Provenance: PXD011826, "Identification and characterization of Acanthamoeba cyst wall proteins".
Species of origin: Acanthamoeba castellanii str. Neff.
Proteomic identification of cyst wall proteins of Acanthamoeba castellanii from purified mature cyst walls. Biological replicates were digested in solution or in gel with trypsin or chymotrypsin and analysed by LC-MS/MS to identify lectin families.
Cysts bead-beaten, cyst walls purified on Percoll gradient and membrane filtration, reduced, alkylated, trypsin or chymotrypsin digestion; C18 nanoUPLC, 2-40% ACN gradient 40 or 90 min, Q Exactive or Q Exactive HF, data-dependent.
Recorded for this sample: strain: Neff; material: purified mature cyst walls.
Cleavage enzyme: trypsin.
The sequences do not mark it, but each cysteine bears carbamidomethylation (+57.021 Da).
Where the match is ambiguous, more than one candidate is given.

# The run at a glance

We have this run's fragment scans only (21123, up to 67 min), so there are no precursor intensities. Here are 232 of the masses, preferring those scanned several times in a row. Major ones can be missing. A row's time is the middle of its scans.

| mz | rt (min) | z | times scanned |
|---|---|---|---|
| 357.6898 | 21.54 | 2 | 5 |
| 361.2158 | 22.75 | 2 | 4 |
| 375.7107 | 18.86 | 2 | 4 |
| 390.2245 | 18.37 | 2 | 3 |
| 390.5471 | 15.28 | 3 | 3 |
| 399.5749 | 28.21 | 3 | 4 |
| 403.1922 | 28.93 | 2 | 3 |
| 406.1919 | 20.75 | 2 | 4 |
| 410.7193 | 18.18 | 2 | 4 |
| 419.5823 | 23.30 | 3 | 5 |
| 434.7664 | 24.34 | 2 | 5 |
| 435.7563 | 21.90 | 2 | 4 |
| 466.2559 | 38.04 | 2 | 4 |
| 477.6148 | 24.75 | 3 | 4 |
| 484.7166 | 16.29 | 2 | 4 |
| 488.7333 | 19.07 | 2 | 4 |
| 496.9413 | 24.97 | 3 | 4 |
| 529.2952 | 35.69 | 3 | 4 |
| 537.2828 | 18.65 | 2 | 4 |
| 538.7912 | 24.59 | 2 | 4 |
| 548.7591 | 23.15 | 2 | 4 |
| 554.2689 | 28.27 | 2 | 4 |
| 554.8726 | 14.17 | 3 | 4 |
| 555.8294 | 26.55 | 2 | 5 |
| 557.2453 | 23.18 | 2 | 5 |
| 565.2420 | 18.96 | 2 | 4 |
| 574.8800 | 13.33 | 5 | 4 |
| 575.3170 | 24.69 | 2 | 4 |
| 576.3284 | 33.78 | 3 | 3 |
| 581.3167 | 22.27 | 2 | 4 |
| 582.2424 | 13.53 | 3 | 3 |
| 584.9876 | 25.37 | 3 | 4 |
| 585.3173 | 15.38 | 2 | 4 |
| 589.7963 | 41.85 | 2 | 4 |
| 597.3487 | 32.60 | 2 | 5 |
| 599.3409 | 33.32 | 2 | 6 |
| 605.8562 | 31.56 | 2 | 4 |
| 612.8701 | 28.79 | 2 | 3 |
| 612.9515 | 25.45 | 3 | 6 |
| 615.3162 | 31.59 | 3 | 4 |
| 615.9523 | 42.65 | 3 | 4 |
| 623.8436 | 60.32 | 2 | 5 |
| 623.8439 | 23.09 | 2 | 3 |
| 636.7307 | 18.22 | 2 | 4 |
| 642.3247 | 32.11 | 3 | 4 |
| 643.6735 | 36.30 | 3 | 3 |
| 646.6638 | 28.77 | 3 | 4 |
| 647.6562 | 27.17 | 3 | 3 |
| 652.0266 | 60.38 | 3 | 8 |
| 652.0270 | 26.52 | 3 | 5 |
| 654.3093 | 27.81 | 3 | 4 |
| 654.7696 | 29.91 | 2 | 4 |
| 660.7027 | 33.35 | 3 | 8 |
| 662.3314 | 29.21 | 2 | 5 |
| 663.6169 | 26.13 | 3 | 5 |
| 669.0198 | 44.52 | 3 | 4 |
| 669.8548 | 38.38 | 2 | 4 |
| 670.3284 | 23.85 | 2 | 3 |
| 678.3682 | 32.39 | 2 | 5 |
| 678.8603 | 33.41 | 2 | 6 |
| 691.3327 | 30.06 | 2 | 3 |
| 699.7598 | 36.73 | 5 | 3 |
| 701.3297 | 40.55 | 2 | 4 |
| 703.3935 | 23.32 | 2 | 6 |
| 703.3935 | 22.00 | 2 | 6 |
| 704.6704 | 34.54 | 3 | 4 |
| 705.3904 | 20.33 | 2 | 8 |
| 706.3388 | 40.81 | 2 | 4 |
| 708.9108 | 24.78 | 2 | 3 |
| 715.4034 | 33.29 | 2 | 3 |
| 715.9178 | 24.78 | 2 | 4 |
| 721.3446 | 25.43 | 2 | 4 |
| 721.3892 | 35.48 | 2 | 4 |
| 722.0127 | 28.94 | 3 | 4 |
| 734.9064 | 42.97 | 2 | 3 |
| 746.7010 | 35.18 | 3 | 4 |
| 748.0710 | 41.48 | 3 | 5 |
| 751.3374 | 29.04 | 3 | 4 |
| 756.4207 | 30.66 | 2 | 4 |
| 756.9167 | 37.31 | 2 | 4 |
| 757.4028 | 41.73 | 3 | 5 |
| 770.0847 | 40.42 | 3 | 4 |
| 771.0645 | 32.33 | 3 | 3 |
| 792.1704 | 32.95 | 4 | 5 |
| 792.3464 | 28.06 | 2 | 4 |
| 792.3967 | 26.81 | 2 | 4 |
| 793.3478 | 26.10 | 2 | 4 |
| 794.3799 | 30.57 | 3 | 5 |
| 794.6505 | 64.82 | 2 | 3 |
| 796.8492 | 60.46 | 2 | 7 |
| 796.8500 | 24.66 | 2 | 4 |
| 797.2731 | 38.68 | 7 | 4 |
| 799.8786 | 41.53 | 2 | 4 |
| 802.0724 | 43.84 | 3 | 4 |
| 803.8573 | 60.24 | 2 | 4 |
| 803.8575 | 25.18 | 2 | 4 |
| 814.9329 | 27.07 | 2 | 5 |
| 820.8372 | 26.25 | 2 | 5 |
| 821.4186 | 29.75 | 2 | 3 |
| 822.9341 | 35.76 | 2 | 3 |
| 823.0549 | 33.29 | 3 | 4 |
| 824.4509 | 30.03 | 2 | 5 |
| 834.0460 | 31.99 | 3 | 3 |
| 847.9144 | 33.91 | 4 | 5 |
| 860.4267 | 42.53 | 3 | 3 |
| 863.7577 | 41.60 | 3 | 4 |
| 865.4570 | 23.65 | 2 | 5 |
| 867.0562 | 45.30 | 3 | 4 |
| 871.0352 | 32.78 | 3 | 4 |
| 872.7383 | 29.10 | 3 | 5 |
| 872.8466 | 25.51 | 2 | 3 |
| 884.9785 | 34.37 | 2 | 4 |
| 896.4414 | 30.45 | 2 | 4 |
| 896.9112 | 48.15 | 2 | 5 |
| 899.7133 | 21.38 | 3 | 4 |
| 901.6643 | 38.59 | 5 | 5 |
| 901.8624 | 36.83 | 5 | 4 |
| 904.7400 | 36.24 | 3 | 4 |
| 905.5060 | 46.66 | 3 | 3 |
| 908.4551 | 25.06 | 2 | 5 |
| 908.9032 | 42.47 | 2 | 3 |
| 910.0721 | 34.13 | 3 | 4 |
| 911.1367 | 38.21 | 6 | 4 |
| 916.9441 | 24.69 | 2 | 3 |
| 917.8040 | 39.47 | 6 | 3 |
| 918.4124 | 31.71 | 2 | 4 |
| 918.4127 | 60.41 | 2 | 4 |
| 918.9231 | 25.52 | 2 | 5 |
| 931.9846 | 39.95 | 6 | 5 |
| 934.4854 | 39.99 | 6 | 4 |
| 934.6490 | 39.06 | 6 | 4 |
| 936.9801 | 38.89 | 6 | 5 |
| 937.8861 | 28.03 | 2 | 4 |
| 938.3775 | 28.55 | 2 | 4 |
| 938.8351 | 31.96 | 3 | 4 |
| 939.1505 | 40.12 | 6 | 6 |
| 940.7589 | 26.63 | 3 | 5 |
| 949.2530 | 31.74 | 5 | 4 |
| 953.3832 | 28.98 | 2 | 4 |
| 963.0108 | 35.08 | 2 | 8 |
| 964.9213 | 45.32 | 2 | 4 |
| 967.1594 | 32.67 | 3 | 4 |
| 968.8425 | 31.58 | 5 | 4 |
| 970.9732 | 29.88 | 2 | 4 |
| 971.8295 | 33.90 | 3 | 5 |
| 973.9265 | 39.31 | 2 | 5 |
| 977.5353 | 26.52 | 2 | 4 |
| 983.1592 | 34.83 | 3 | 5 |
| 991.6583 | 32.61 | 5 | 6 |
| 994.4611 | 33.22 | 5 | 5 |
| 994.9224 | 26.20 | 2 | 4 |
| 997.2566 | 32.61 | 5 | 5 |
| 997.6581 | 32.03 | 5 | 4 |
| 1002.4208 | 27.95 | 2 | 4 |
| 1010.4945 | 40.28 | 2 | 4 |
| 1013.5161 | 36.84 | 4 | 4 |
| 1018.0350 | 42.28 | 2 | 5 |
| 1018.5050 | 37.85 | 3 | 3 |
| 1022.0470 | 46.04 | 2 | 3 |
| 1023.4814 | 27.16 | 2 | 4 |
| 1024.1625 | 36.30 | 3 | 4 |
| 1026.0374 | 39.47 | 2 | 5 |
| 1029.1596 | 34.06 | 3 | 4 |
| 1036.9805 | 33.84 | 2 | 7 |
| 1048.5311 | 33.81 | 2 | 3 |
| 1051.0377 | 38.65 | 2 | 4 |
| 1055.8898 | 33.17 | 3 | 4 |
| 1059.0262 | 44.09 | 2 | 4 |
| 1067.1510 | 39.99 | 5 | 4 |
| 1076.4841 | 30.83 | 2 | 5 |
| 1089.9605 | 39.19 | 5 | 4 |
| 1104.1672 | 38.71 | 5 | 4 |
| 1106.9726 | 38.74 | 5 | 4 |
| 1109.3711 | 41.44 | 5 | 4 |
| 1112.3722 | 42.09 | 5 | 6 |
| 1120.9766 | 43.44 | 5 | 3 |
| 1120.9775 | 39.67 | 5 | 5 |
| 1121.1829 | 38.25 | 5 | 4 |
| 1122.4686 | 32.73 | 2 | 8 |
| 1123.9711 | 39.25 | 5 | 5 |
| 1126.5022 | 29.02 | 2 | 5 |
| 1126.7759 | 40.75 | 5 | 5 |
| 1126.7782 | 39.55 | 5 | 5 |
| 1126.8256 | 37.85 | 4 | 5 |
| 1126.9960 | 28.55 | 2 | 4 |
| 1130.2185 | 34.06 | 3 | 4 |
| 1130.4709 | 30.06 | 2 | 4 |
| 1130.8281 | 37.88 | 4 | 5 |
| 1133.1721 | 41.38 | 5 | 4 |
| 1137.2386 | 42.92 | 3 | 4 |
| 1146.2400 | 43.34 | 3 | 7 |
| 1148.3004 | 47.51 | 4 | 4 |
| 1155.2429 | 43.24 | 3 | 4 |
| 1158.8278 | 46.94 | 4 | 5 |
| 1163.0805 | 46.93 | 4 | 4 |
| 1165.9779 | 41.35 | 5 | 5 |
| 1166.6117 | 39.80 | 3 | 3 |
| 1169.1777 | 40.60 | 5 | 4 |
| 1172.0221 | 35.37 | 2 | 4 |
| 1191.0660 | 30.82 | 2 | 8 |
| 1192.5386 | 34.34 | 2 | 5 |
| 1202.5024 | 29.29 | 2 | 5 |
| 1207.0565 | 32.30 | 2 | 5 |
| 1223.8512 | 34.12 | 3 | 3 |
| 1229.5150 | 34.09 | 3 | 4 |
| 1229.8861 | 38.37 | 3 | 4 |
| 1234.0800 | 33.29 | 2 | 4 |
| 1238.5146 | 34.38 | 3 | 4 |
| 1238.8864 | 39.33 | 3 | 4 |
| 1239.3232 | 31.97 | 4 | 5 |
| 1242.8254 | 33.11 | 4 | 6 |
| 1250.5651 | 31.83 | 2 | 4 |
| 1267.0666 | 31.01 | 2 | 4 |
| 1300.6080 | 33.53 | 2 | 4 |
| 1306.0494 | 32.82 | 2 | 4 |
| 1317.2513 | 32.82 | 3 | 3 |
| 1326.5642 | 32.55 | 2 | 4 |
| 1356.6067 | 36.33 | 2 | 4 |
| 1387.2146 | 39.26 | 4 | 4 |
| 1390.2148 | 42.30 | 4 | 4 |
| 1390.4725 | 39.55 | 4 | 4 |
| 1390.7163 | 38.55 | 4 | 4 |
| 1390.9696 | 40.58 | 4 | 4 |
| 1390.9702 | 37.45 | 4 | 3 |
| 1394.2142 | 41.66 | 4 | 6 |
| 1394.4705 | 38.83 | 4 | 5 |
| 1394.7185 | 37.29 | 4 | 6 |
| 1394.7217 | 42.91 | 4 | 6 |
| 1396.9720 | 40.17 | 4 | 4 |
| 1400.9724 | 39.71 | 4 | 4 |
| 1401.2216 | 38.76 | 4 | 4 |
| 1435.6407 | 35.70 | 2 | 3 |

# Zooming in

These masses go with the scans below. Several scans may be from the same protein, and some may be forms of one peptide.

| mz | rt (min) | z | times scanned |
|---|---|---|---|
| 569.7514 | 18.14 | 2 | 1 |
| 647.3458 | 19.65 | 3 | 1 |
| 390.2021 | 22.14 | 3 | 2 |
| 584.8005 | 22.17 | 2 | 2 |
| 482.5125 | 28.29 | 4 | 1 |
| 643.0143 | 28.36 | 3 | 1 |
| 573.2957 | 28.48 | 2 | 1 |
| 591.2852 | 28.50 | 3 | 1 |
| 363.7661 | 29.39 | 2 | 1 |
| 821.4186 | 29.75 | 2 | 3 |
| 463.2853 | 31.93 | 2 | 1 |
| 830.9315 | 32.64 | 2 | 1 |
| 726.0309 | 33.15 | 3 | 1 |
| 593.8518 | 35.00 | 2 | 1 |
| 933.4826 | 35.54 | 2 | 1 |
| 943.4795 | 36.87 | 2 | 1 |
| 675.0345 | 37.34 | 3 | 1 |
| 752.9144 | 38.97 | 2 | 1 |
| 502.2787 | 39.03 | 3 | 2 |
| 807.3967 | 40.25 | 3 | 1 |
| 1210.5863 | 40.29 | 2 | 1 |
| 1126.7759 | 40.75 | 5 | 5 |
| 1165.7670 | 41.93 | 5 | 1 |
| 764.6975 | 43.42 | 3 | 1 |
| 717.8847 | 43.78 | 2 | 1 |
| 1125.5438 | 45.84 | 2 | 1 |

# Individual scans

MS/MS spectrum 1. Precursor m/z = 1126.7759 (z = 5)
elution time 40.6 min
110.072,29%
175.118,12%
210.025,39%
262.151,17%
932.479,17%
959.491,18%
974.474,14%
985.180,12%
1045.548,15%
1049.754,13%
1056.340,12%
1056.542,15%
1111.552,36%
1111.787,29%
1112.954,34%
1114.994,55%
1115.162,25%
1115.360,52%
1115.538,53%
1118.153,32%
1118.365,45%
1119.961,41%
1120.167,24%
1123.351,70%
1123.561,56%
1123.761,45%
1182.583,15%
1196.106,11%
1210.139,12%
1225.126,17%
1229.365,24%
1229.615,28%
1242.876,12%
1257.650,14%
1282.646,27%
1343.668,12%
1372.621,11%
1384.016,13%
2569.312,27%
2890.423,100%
Suggested sequence: no confident match

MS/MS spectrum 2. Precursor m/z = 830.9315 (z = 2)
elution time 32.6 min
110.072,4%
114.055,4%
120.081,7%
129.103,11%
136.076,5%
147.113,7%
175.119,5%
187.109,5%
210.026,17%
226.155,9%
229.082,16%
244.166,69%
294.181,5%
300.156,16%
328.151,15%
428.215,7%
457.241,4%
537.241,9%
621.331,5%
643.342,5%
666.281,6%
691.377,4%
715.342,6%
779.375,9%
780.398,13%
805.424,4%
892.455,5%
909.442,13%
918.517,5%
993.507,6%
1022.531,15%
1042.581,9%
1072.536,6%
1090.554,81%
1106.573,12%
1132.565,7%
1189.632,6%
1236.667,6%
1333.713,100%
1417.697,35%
Suggested sequence: (+42.01)-ADVPTLLEHNLGDPK
Confidence: almost certain, 99%
Explained peaks: y1+ (147.113); y2+ (244.166); y6+ (643.342); y7+ (780.398); y8+ (909.442); y9+ (1022.531); y11+ (1236.667); y12+ (1333.713); b1+ (114.055); b2+ (229.082); b3+ (328.151); b10+ (1132.565); b13+ (1417.697); y1-H2O+ (129.103); y2-H2O+ (226.155); b6-H2O+ (621.331); a3+ (300.156); int(PTLLEH) (691.377); imm(H) (110.072)

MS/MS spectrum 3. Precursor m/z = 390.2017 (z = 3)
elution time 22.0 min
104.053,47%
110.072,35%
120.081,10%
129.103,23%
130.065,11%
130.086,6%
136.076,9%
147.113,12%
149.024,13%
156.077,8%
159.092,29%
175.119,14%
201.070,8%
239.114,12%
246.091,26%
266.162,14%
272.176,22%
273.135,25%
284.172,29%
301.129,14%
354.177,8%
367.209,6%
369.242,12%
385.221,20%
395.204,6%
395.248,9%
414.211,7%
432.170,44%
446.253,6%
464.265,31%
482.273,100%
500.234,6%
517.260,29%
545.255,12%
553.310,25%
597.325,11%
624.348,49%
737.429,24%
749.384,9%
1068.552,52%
Suggested sequence: MNWIAAPTHK
Confidence: almost certain, 99%
Explained peaks: y1+ (147.113); y2+ (284.172); y3+ (385.221); y4+ (482.273); y5+ (553.310); y6+ (624.348); y7+ (737.429); b2+ (246.091); b3+ (432.170); b4+ (545.255); y1-H2O+ (129.103); y1-NH3+ (130.086); y2-H2O+ (266.162); y3-H2O+ (367.209); y4-H2O+ (464.265); a4+ (517.260); int(TH) (239.114); int(NW-CO) (273.135); int(NW) (301.129); int(NWI) (414.211); imm(M) (104.053); imm(H) (110.072); imm(W) (159.092)

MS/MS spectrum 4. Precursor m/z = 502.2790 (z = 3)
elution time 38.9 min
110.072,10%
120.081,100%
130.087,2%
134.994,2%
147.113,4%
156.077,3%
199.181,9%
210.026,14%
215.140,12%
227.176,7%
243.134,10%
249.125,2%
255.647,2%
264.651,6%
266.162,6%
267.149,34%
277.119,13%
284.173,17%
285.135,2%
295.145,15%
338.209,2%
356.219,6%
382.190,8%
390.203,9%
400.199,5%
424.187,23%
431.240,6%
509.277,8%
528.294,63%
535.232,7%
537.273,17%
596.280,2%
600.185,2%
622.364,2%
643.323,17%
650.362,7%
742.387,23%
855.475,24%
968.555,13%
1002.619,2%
Suggested sequence: FFEIILVDPFHK
Confidence: almost certain, 99%
Explained peaks: y1+ (147.113); y2+ (284.173); y3+ (431.240); y4+ (528.294); y4++ (264.651); y5+ (643.323); y6+ (742.387); y7+ (855.475); y8+ (968.555); b2+ (295.145); b3+ (424.187); b4+ (537.273); b5+ (650.362); y1-NH3+ (130.087); y2-H2O+ (266.162); a2+ (267.149); a4+ (509.277); a5+ (622.364); int(II-CO) (199.181); int(EI-CO) (215.140); int(II) (227.176); int(EI) (243.134); int(FE-CO) (249.125); int(FE) (277.119); int(FH) (285.135); int(EII-H2O) (338.209); int(EII) (356.219); int(PFH) (382.190); int(FEI) (390.203); imm(H) (110.072); imm(F) (120.081)

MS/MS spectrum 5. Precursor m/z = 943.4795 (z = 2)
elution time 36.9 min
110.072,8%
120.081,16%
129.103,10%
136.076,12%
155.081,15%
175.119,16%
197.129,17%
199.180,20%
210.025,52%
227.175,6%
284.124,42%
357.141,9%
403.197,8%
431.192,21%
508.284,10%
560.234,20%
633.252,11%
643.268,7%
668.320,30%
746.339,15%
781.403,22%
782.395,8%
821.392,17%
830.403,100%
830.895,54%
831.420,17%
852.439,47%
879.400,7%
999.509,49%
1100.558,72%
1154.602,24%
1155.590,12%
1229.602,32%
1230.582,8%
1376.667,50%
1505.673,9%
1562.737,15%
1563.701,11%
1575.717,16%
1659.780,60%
Suggested sequence: IIPGEFETFALCGYIR
Confidence: almost certain, 99%
Explained peaks: y1+ (175.119); y4+ (508.284); y5+ (668.320); y6+ (781.403); y7+ (852.439); y8+ (999.509); y9+ (1100.558); y10+ (1229.602); y11+ (1376.667); y13+ (1562.737); y14+ (1659.780); y14++ (830.403); b2+ (227.175); y14-H2O++ (821.392); a2+ (199.180); int(PG) (155.081); int(PGE) (284.124); int(PGEF) (431.192); int(PGEFE) (560.234); imm(F) (120.081); imm(Y) (136.076)

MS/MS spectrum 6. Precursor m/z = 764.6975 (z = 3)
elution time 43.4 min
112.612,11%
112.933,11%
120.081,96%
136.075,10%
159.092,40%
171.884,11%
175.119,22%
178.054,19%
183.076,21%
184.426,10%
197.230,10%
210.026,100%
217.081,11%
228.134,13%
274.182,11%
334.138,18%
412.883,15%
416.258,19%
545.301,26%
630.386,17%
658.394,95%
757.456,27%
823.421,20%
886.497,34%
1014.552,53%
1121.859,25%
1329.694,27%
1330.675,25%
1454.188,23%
Suggested sequence: (+42.01)-SAFDWANESEVQEVLEQIR
Confidence: highly likely, 90%
Explained peaks: y1+ (175.119); y3+ (416.258); y4+ (545.301); y5+ (658.394); y6+ (757.456); y7+ (886.497); y8+ (1014.552); y11+ (1329.694); b2-H2O+ (183.076); int(ES) (217.081); int(VQ) (228.134); int(AFD) (334.138); imm(F) (120.081); imm(W) (159.092)

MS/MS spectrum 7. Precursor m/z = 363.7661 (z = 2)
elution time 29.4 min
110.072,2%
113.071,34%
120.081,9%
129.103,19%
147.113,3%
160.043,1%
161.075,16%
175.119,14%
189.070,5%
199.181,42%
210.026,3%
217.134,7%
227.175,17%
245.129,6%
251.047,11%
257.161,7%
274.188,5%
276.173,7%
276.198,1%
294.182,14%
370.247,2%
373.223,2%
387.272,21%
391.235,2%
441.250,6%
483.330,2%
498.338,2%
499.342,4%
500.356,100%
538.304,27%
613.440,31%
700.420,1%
Suggested sequence: unassigned

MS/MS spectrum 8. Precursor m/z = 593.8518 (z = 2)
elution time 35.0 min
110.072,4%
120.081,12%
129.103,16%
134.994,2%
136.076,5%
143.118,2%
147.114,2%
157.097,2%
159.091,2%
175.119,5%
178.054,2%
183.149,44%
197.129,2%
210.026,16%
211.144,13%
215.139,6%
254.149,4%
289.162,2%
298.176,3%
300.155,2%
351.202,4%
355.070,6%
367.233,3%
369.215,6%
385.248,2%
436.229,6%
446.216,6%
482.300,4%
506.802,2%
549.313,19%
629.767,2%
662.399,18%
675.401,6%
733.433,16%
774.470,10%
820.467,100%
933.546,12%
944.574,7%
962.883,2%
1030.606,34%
Suggested sequence: GVPISAIIFGGR
Confidence: about even, 50%
Lower-ranked matches: GVPISAILFGGR, about even, 50%
Leucine and isoleucine cannot be told apart here.
Explained peaks, taking the likeliest candidate: y1+ (175.119); y3+ (289.162); y4+ (436.229); y5+ (549.313); y6+ (662.399); y7+ (733.433); y8+ (820.467); y9+ (933.546); y10+ (1030.606); b2+ (157.097); b3+ (254.149); b4+ (367.233); y10-H2O++ (506.802); a2+ (129.103); int(PI-CO) (183.149); int(VP) (197.129); int(PI) (211.144); int(PIS) (298.176); int(PISA) (369.215); int(PISAI) (482.300); imm(F) (120.081)

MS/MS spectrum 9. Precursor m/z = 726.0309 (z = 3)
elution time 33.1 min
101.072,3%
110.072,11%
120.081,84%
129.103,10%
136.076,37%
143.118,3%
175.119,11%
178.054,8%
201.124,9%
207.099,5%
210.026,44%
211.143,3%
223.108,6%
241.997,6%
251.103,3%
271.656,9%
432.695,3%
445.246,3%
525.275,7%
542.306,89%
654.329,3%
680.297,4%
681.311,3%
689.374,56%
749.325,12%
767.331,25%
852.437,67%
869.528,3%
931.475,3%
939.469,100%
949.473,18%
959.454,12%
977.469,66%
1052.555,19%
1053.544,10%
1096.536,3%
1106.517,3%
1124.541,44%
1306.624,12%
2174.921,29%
Suggested sequence: EVQGHESPLFLSYFPNGVR
Confidence: almost certain, 99%
Explained peaks: y1+ (175.119); y5+ (542.306); y5++ (271.656); y6+ (689.374); y7+ (852.437); y8+ (939.469); y9+ (1052.555); b6+ (680.297); b7+ (767.331); b8++ (432.695); b9+ (977.469); b10+ (1124.541); y5-NH3+ (525.275); b7-H2O+ (749.325); b9-H2O+ (959.454); b10-H2O+ (1106.517); a2+ (201.124); a9+ (949.473); a10+ (1096.536); int(PL) (211.143); int(SY-CO) (223.108); int(SY) (251.103); int(SPLF) (445.246); imm(Q) (101.072); imm(H) (110.072); imm(F) (120.081); imm(Y) (136.076)

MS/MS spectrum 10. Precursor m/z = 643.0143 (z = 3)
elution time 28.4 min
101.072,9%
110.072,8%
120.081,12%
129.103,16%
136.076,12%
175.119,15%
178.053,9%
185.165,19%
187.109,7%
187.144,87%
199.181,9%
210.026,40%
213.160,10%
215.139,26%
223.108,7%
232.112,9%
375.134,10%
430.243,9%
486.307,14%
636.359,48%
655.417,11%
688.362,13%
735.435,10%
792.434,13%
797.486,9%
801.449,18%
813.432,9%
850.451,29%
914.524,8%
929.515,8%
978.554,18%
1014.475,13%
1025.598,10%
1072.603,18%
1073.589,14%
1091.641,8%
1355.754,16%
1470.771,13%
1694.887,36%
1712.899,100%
Suggested sequence: TIELDTYLKDVPVQHR
Confidence: almost certain, 99%
Explained peaks: y1+ (175.119); y5+ (636.359); y6+ (735.435); y7+ (850.451); y8+ (978.554); y9+ (1091.641); y11+ (1355.754); y12+ (1470.771); y13++ (792.434); y14+ (1712.899); b2+ (215.139); y14-H2O+ (1694.887); a2+ (187.144); imm(Q) (101.072); imm(H) (110.072); imm(Y) (136.076)

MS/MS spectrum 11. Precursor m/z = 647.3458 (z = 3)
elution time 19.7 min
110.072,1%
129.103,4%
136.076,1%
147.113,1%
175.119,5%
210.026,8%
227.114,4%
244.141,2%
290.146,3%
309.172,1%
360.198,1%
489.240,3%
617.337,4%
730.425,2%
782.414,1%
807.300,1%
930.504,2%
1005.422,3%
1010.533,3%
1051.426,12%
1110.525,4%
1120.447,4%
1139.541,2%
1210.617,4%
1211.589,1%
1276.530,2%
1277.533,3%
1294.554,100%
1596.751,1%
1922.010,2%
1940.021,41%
Suggested sequence: GLKRPDDLDEAIKEGQR
Confidence: highly likely, 90%
Explained peaks: y1+ (175.119); y3+ (360.198); y4+ (489.240); y5+ (617.337); y5++ (309.172); y6+ (730.425); y8+ (930.504); b7+ (782.414); b9+ (1010.533); b11+ (1210.617); precursor+ (1940.021)

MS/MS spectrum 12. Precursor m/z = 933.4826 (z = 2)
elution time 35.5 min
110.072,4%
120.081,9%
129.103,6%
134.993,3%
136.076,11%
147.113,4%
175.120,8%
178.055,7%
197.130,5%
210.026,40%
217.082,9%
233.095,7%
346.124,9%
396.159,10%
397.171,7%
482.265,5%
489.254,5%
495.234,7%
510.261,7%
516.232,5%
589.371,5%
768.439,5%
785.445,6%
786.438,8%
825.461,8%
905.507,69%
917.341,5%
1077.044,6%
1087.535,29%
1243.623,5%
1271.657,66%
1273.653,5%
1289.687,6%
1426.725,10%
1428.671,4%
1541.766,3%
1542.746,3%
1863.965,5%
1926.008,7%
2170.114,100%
Suggested sequence: TMYVVPFAMGPPGSALAR picked at isotope +1
Confidence: more likely than not, 75%
Explained peaks: y1+ (175.120); y8+ (768.439); y9+ (825.461); y13+ (1271.657); b2+ (233.095); b3+ (396.159); b4+ (495.234); imm(F) (120.081); imm(Y) (136.076)

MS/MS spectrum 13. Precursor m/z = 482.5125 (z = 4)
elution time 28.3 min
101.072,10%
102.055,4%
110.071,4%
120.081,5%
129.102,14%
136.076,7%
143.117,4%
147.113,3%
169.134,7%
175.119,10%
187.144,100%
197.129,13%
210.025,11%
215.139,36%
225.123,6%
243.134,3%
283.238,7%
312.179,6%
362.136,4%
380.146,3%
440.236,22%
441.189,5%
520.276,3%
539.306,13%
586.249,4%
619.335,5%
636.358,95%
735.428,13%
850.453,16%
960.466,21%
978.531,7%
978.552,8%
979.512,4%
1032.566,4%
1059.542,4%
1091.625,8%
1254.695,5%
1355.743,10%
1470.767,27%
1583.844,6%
Same neutral mass as scan 10, at another charge and at about the same time. Shared peaks include scan 10's y1+, y5+, y6+, y7+, y8+, y9+, y11+ and y12+.
Suggested sequence: TIELDTYLKDVPVQHR
Confidence: almost certain, 99%
Explained peaks: y1+ (175.119); y2+ (312.179); y3+ (440.236); y4+ (539.306); y5+ (636.358); y6+ (735.428); y7+ (850.453); y8+ (978.552); y9+ (1091.625); y10+ (1254.695); y11+ (1355.743); y12+ (1470.767); y13+ (1583.844); b2+ (215.139); y5-NH3+ (619.335); b2-H2O+ (197.129); a2+ (187.144); int(IE-H2O) (225.123); int(IE) (243.134); int(DTY-H2O) (362.136); int(DTY) (380.146); int(YLKD) (520.276); imm(Q) (101.072); imm(E) (102.055); imm(H) (110.071); imm(Y) (136.076)

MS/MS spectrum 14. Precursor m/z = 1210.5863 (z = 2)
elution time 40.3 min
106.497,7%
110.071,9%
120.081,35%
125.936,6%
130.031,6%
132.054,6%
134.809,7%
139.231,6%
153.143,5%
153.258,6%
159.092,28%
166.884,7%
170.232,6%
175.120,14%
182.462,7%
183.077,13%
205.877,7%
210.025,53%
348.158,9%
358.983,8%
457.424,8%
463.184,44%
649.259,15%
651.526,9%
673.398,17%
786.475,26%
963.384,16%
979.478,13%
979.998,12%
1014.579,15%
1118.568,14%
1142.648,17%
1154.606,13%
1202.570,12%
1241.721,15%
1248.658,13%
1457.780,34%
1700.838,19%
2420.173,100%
Relative to scan 6, this peptide measures about 128.09 Da heavier. Moved by the same mass: scan 6's y4+ to 673.398 (y5+ here), y5+ to 786.475 (y6+ here), y7+ to 1014.579 (y8+ here), y8+ to 1142.648 (y9+ here), y11+ to 1457.780 (y12+ here).
Suggested sequence: (+42.01)-SAFDWANESEVQEVLEQIRK
Confidence: highly likely, 90%
Explained peaks: y5+ (673.398); y6+ (786.475); y8+ (1014.579); y9+ (1142.648); y10+ (1241.721); y12+ (1457.780); b3+ (348.158); b4+ (463.184); b5+ (649.259); b8+ (963.384); b2-H2O+ (183.077); precursor+ (2420.173); imm(F) (120.081); imm(W) (159.092)

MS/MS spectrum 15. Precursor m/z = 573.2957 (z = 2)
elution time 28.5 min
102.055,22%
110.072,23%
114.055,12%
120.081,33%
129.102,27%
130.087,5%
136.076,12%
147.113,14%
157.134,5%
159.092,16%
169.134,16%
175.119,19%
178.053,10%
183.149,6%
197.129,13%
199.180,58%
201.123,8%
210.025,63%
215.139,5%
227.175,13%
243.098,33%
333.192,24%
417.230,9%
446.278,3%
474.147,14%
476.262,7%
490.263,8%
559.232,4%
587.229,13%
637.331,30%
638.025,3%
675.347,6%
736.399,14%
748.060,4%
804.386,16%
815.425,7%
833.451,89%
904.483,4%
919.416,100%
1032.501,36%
Suggested sequence: LLDENDLWK
Confidence: almost certain, 99%
Explained peaks: y1+ (147.113); y2+ (333.192); y3+ (446.278); y5+ (675.347); y6+ (804.386); y7+ (919.416); y8+ (1032.501); b2+ (227.175); y1-H2O+ (129.102); y1-NH3+ (130.087); a2+ (199.180); int(DEND) (474.147); imm(E) (102.055); imm(W) (159.092)

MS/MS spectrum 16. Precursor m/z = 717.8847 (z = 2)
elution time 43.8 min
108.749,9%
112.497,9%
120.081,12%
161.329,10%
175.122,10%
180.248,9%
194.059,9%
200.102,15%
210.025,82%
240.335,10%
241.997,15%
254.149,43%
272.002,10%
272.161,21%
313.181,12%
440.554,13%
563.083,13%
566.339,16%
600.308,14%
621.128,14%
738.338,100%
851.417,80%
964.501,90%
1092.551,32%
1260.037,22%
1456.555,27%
Suggested sequence: GTLAQLIEEAFSR
Confidence: almost certain, 99%
Explained peaks: y1+ (175.122); y6+ (738.338); y7+ (851.417); y8+ (964.501); y9+ (1092.551); b3+ (272.161); b3-H2O+ (254.149); b6-H2O+ (566.339); int(AQ) (200.102); imm(F) (120.081)

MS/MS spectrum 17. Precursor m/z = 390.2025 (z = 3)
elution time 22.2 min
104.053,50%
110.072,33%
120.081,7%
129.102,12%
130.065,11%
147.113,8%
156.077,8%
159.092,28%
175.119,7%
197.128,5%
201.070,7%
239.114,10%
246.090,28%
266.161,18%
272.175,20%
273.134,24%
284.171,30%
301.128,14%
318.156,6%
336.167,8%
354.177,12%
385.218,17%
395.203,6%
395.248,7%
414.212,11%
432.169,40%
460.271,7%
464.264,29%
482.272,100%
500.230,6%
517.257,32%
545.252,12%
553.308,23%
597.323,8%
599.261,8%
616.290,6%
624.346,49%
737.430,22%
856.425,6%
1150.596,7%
Same precursor as scan 3 and at about the same time. Shared peaks include that scan's b4+, y1+, y2+, y3+, y4+, y5+, y6+ and y7+.
Suggested sequence: MNWIAAPTHK
Confidence: almost certain, 99%
Explained peaks: y1+ (147.113); y2+ (284.171); y3+ (385.218); y4+ (482.272); y5+ (553.308); y6+ (624.346); y7+ (737.430); b2+ (246.090); b3+ (432.169); b4+ (545.252); b5+ (616.290); y1-H2O+ (129.102); y2-H2O+ (266.161); y4-H2O+ (464.264); b5-NH3+ (599.261); a4+ (517.257); int(TH) (239.114); int(NW-CO) (273.134); int(NW) (301.128); int(PTH-H2O) (318.156); int(PTH) (336.167); int(NWI) (414.212); imm(M) (104.053); imm(H) (110.072); imm(W) (159.092)

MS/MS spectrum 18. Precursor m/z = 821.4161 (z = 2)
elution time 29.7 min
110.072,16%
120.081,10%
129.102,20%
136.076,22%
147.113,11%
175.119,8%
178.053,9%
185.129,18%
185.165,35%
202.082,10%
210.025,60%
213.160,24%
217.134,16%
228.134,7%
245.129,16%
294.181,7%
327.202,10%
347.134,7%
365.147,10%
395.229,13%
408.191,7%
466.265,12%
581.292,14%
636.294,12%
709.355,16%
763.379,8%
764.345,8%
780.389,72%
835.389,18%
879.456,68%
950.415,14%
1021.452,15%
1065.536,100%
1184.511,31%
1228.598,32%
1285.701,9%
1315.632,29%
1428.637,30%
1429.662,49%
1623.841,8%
Suggested sequence: VLNSYWVAQDATFK
Confidence: almost certain, 99%
Explained peaks: y1+ (147.113); y2+ (294.181); y3+ (395.229); y4+ (466.265); y5+ (581.292); y6+ (709.355); y7+ (780.389); y8+ (879.456); y9+ (1065.536); y10+ (1228.598); y11+ (1315.632); y12+ (1429.662); b2+ (213.160); b3+ (327.202); b6+ (763.379); y1-H2O+ (129.102); a2+ (185.165); int(NS) (202.082); int(LN) (228.134); int(NSY-H2O) (347.134); int(NSY) (365.147); imm(F) (120.081); imm(Y) (136.076)

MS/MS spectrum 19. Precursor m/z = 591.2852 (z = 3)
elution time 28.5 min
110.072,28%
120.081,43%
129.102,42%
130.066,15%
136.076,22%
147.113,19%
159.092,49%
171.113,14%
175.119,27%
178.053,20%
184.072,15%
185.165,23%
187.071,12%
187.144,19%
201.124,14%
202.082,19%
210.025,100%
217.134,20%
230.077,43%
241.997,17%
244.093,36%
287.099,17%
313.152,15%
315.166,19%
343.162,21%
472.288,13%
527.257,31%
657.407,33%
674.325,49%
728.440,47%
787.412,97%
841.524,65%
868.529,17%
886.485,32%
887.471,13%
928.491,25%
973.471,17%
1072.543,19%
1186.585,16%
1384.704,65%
Suggested sequence: NDGTPTNWVLFGHEGK
Confidence: almost certain, 99%
Explained peaks: y1+ (147.113); y5+ (527.257); y6+ (674.325); y7+ (787.412); y8+ (886.485); y12+ (1384.704); b2+ (230.077); b3+ (287.099); y1-H2O+ (129.102); y3-H2O+ (315.166); a2+ (202.082); int(EG) (187.071); int(PTN) (313.152); imm(H) (110.072); imm(F) (120.081); imm(W) (159.092)

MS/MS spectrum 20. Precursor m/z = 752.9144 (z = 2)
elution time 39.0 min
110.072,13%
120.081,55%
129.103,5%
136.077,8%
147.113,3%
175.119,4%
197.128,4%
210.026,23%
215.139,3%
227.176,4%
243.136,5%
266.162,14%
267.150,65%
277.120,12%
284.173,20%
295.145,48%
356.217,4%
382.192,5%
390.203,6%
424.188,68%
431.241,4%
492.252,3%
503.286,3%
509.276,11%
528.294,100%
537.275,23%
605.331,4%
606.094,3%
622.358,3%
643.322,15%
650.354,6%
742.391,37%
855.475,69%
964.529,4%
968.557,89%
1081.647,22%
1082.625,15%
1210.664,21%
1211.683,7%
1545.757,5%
The same neutral mass as scan 4, at another charge and at about the same time. Recurring here: scan 4's y1+, y2+, y3+, y4+, y5+, y6+, y7+ and y8+.
Suggested sequence: FFEIILVDPFHK
Confidence: almost certain, 99%
Explained peaks: y1+ (147.113); y2+ (284.173); y3+ (431.241); y4+ (528.294); y5+ (643.322); y6+ (742.391); y7+ (855.475); y8+ (968.557); y9+ (1081.647); b2+ (295.145); b3+ (424.188); b4+ (537.275); b5+ (650.354); y1-H2O+ (129.103); y2-H2O+ (266.162); a2+ (267.150); a4+ (509.276); a5+ (622.358); int(EI-CO) (215.139); int(II) (227.176); int(EI) (243.136); int(FE) (277.120); int(EII) (356.217); int(PFH) (382.192); int(FEI) (390.203); int(FEII) (503.286); imm(H) (110.072); imm(F) (120.081)

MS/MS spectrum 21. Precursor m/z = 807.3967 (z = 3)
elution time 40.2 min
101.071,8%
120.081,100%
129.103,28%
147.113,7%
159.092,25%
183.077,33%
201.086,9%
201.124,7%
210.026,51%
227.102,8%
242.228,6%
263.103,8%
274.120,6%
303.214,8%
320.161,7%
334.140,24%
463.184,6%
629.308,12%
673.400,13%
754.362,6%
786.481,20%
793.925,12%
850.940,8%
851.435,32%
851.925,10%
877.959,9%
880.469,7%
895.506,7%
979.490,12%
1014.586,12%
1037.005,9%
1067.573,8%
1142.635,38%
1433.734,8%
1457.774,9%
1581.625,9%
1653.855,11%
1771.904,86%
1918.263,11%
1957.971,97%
Same neutral mass as scan 14, at another charge and at about the same time. Shared peaks include scan 14's b4+, y5+, y6+, y8+, y9+ and y12+.
Suggested sequence: (+42.01)-SAFDWANESEVQEVLEQIRK
Confidence: almost certain, 99%
Explained peaks: y1+ (147.113); y2+ (303.214); y5+ (673.400); y6+ (786.481); y8+ (1014.586); y9+ (1142.635); y12+ (1457.774); y13++ (793.925); y14++ (850.940); y15+ (1771.904); y16+ (1957.971); y16++ (979.490); y17++ (1037.005); b2+ (201.086); b4+ (463.184); y1-H2O+ (129.103); y15-NH3++ (877.959); b2-H2O+ (183.077); a3+ (320.161); int(FD) (263.103); int(AFD) (334.140); imm(Q) (101.071); imm(F) (120.081); imm(W) (159.092)

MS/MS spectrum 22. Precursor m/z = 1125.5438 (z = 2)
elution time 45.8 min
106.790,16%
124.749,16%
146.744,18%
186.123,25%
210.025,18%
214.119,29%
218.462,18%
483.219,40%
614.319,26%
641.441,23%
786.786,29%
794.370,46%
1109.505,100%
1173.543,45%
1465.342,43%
Suggested sequence: NVASEIADELVESVCTSLEGK
Confidence: about even, 60%
Explained peaks: y7+ (794.370); y10+ (1109.505); b2+ (214.119); b6+ (614.319); b5-H2O+ (483.219); a2+ (186.123)

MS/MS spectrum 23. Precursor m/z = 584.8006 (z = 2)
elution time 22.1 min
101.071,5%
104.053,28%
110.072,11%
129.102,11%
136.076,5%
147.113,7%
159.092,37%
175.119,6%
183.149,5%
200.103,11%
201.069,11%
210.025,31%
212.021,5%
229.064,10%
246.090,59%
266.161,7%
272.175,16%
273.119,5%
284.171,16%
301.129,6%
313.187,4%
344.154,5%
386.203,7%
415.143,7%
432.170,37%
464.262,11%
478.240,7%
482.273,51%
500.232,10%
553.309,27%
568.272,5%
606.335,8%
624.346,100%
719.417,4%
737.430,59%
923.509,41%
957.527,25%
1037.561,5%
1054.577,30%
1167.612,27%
The same neutral mass as scan 17, in a different charge state and at about the same time. Recurring here: scan 17's b2+, b3+, y1+, y2+, y4+, y5+, y6+ and y7+.
Suggested sequence: MNWIAAPTHK
Confidence: almost certain, 99%
Explained peaks: y1+ (147.113); y2+ (284.171); y4+ (482.273); y5+ (553.309); y6+ (624.346); y7+ (737.430); y8+ (923.509); y9+ (1037.561); b2+ (246.090); b3+ (432.170); y1-H2O+ (129.102); y2-H2O+ (266.161); y4-H2O+ (464.262); y6-H2O+ (606.335); y7-H2O+ (719.417); b2-NH3+ (229.064); b3-NH3+ (415.143); int(NW) (301.129); imm(M) (104.053); imm(H) (110.072); imm(W) (159.092)

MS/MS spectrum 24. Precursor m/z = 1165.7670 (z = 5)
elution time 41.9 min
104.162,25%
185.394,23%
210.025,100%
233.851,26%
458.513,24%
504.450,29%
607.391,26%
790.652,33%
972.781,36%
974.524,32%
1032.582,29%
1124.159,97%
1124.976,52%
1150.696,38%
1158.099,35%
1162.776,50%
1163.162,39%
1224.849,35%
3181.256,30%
Suggested sequence: no peptide assigned

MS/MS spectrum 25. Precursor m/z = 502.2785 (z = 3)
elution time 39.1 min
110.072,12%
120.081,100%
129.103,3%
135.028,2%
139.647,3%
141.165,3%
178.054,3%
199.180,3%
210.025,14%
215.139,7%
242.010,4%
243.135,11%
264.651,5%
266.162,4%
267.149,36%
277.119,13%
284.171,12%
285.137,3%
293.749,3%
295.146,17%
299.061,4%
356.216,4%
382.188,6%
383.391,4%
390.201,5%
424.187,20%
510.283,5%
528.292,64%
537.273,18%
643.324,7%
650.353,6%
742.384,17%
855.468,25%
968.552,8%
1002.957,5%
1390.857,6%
Same neutral mass as scan 20, at another charge and at about the same time. The peaks in common include that scan's b4+, b5+, y2+, y4+, y5+, y6+, y7+ and y8+.
Suggested sequence: FFEIILVDPFHK
Confidence: almost certain, 99%
Explained peaks: y2+ (284.171); y4+ (528.292); y4++ (264.651); y5+ (643.324); y6+ (742.384); y7+ (855.468); y8+ (968.552); b2+ (295.146); b3+ (424.187); b4+ (537.273); b5+ (650.353); y1-H2O+ (129.103); y2-H2O+ (266.162); y4-H2O+ (510.283); a2+ (267.149); int(EI-CO) (215.139); int(EI) (243.135); int(FE) (277.119); int(FH) (285.137); int(EII) (356.216); int(PFH) (382.188); int(FEI) (390.201); imm(H) (110.072); imm(F) (120.081)

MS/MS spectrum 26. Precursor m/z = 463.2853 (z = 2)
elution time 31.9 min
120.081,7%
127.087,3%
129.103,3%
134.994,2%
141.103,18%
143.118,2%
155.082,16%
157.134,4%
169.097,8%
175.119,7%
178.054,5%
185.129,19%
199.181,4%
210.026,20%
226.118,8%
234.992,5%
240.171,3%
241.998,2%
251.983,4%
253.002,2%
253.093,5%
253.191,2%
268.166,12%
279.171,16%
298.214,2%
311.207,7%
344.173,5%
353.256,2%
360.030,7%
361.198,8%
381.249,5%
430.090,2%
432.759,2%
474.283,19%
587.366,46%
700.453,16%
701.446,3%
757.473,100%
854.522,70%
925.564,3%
Suggested sequence: APGLLIWR
Confidence: almost certain, 99%
Explained peaks: y1+ (175.119); y2+ (361.198); y3+ (474.283); y4+ (587.366); y5+ (700.453); y6+ (757.473); y7+ (854.522); b2+ (169.097); b3+ (226.118); y2-NH3+ (344.173); a2+ (141.103); precursor+ (925.564); int(PG-CO) (127.087); int(PG) (155.082); int(PGL) (268.166); int(PGLL) (381.249)

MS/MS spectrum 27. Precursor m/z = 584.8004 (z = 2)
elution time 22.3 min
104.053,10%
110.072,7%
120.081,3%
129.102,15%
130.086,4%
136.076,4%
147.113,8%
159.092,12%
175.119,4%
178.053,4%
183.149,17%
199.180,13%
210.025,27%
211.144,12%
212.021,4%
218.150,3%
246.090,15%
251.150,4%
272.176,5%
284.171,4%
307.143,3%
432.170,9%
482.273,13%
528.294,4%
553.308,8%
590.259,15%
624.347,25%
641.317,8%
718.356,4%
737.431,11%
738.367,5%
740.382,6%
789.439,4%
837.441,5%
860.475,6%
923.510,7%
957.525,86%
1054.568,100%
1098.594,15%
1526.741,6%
Same precursor as scan 23 and at about the same time. The peaks in common include that scan's b3+, y1+, y2+, y4+, y5+, y6+, y7+ and y8+.
Suggested sequence: MNWIAAPTHK
Confidence: almost certain, 99%
Explained peaks: y1+ (147.113); y2+ (284.171); y4+ (482.273); y5+ (553.308); y6+ (624.347); y7+ (737.431); y8+ (923.510); b2+ (246.090); b3+ (432.170); y1-H2O+ (129.102); y1-NH3+ (130.086); imm(M) (104.053); imm(H) (110.072); imm(W) (159.092)

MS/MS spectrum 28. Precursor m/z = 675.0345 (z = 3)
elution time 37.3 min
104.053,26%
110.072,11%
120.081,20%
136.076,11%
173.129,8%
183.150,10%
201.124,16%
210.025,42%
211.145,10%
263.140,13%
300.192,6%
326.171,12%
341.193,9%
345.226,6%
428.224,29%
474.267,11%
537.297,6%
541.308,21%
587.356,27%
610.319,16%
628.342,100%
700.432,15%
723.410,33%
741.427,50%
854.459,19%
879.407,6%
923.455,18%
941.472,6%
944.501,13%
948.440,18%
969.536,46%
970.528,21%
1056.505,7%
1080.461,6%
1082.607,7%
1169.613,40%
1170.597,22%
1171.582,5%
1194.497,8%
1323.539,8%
Suggested sequence: IPLDVNAMSIDLLSISGHK
Confidence: almost certain, 99%
Explained peaks: y3+ (341.193); y4+ (428.224); y5+ (541.308); y6+ (628.342); y7+ (741.427); y9+ (969.536); y10+ (1082.607); b2+ (211.145); b7+ (723.410); b8+ (854.459); b9+ (941.472); y6-H2O+ (610.319); b9-H2O+ (923.455); a2+ (183.150); int(SI-CO) (173.129); int(SI) (201.124); int(PLD) (326.171); imm(M) (104.053); imm(H) (110.072)

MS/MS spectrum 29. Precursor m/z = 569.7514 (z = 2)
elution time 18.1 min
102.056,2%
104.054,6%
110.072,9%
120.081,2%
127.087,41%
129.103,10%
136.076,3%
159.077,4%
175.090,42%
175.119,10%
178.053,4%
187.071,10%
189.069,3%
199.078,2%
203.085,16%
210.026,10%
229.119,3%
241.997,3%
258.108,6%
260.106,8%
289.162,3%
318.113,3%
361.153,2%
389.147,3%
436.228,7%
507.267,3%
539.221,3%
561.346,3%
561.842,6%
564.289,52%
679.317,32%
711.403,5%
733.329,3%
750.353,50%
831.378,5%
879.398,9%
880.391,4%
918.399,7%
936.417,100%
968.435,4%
Suggested sequence: AMGEADGAFNR
Confidence: almost certain, 99%
Explained peaks: y1+ (175.119); y2+ (289.162); y3+ (436.228); y4+ (507.267); y5+ (564.289); y6+ (679.317); y7+ (750.353); y8+ (879.398); y9+ (936.417); b2+ (203.085); b3+ (260.106); b4+ (389.147); y7-NH3+ (733.329); y9-H2O+ (918.399); a2+ (175.090); a4+ (361.153); int(GE-CO) (159.077); int(GE) (187.071); int(MG) (189.069); int(GEA) (258.108); int(MGE) (318.113); imm(E) (102.056); imm(M) (104.054); imm(F) (120.081)

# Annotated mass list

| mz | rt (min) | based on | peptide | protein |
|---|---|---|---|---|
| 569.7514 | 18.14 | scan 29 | AMGEADGAFNR | 40S ribosomal protein S21 (L8GN61) |
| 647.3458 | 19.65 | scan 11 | GLKRPDDLDEAIKEGQR | Uncharacterized protein (L8HKH8) |
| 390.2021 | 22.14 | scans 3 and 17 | MNWIAAPTHK | Ribosomal protein L15 (L8GYM5) |
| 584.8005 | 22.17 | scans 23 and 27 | MNWIAAPTHK | Ribosomal protein L15 (L8GYM5) |
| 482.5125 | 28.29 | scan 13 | TIELDTYLKDVPVQHR | Actinbinding protein fragmin P, putative (L8GZW8) |
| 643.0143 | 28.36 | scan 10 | TIELDTYLKDVPVQHR | Actinbinding protein fragmin P, putative (L8GZW8) |
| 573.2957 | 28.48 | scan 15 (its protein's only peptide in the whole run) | LLDENDLWK | SIT4 phosphataseassociated protein (L8H0Y3) (rests on one peptide) |
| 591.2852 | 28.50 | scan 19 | NDGTPTNWVLFGHEGK | Cofilin/tropomyosin-type actin-binding protein (L8GGT0) |
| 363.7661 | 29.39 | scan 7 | unknown | - |
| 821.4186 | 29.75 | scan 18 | VLNSYWVAQDATFK | Ribosomal protein L15 (L8GYM5) |
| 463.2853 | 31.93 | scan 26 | APGLLIWR | Actinbinding protein fragmin P, putative (L8GZW8) |
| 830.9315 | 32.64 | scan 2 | (+42.01)-ADVPTLLEHNLGDPK | Uncharacterized protein (L8HKH8) |
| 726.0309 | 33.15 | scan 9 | EVQGHESPLFLSYFPNGVR | Actinbinding protein fragmin P, putative (L8GZW8) |
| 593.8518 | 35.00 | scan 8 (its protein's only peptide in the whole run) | GVPISAIIFGGR (I or L uncertain) | phosphoenolpyruvate carboxykinase (GTP) (L8GQL5) (rests on one peptide) |
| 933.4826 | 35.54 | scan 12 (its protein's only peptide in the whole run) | TMYVVPFAMGPPGSALAR picked at isotope +1 (uncertain) | phosphoenolpyruvate carboxykinase (GTP) (L8GQL5), if the peptide is right (rests on one peptide) |
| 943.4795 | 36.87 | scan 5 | IIPGEFETFALCGYIR | 40S ribosomal protein S21 (L8GN61) |
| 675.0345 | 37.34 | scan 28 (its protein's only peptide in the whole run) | IPLDVNAMSIDLLSISGHK | cysteine desulfurase (L8H574) (rests on one peptide) |
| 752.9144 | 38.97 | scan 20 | FFEIILVDPFHK | Ribosomal protein L15 (L8GYM5) |
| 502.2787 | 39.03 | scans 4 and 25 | FFEIILVDPFHK | Ribosomal protein L15 (L8GYM5) |
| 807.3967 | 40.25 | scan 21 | (+42.01)-SAFDWANESEVQEVLEQIRK | Cofilin/tropomyosin-type actin-binding protein (L8GGT0) |
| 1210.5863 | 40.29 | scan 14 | (+42.01)-SAFDWANESEVQEVLEQIRK | Cofilin/tropomyosin-type actin-binding protein (L8GGT0) |
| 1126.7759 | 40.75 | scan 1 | unknown | - |
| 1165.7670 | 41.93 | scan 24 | unknown | - |
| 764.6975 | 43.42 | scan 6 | (+42.01)-SAFDWANESEVQEVLEQIR | Cofilin/tropomyosin-type actin-binding protein (L8GGT0) |
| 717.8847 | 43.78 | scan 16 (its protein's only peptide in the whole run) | GTLAQLIEEAFSR | CBS domain containing protein (L8GV40) (rests on one peptide) |
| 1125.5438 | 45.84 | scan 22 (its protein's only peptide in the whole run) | NVASEIADELVESVCTSLEGK (uncertain) | Signal recognition particledocking protein (L8GKU9), if the peptide is right (rests on one peptide) |

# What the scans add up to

- Scans 2 and 11: 2 peptides of Uncharacterized protein (ACA1_175880, L8HKH8). These scans cover residues 2-16 and 44-60 of its 104 residues.
- Scans 3, 4, 17, 18, 20, 23, 25 and 27: 3 peptides of Ribosomal protein L15 (ACA1_058770, L8GYM5). These scans cover residues 104-129 and 137-146 of its 193 residues.
- Scans 5 and 29: 2 peptides of 40S ribosomal protein S21 (ACA1_131810, L8GN61). These scans cover residues 42-68 of its 79 residues.
- Scans 6, 14, 19 and 21: 3 peptides of Cofilin/tropomyosin-type actin-binding protein (ACA1_136170, L8GGT0). These scans cover residues 2-21 and 227-242 of its 349 residues.
- Scans 9, 10, 13 and 26: 3 peptides of Actinbinding protein fragmin P, putative (ACA1_161880, L8GZW8). These scans cover residues 42-49 and 108-142 of its 184 residues.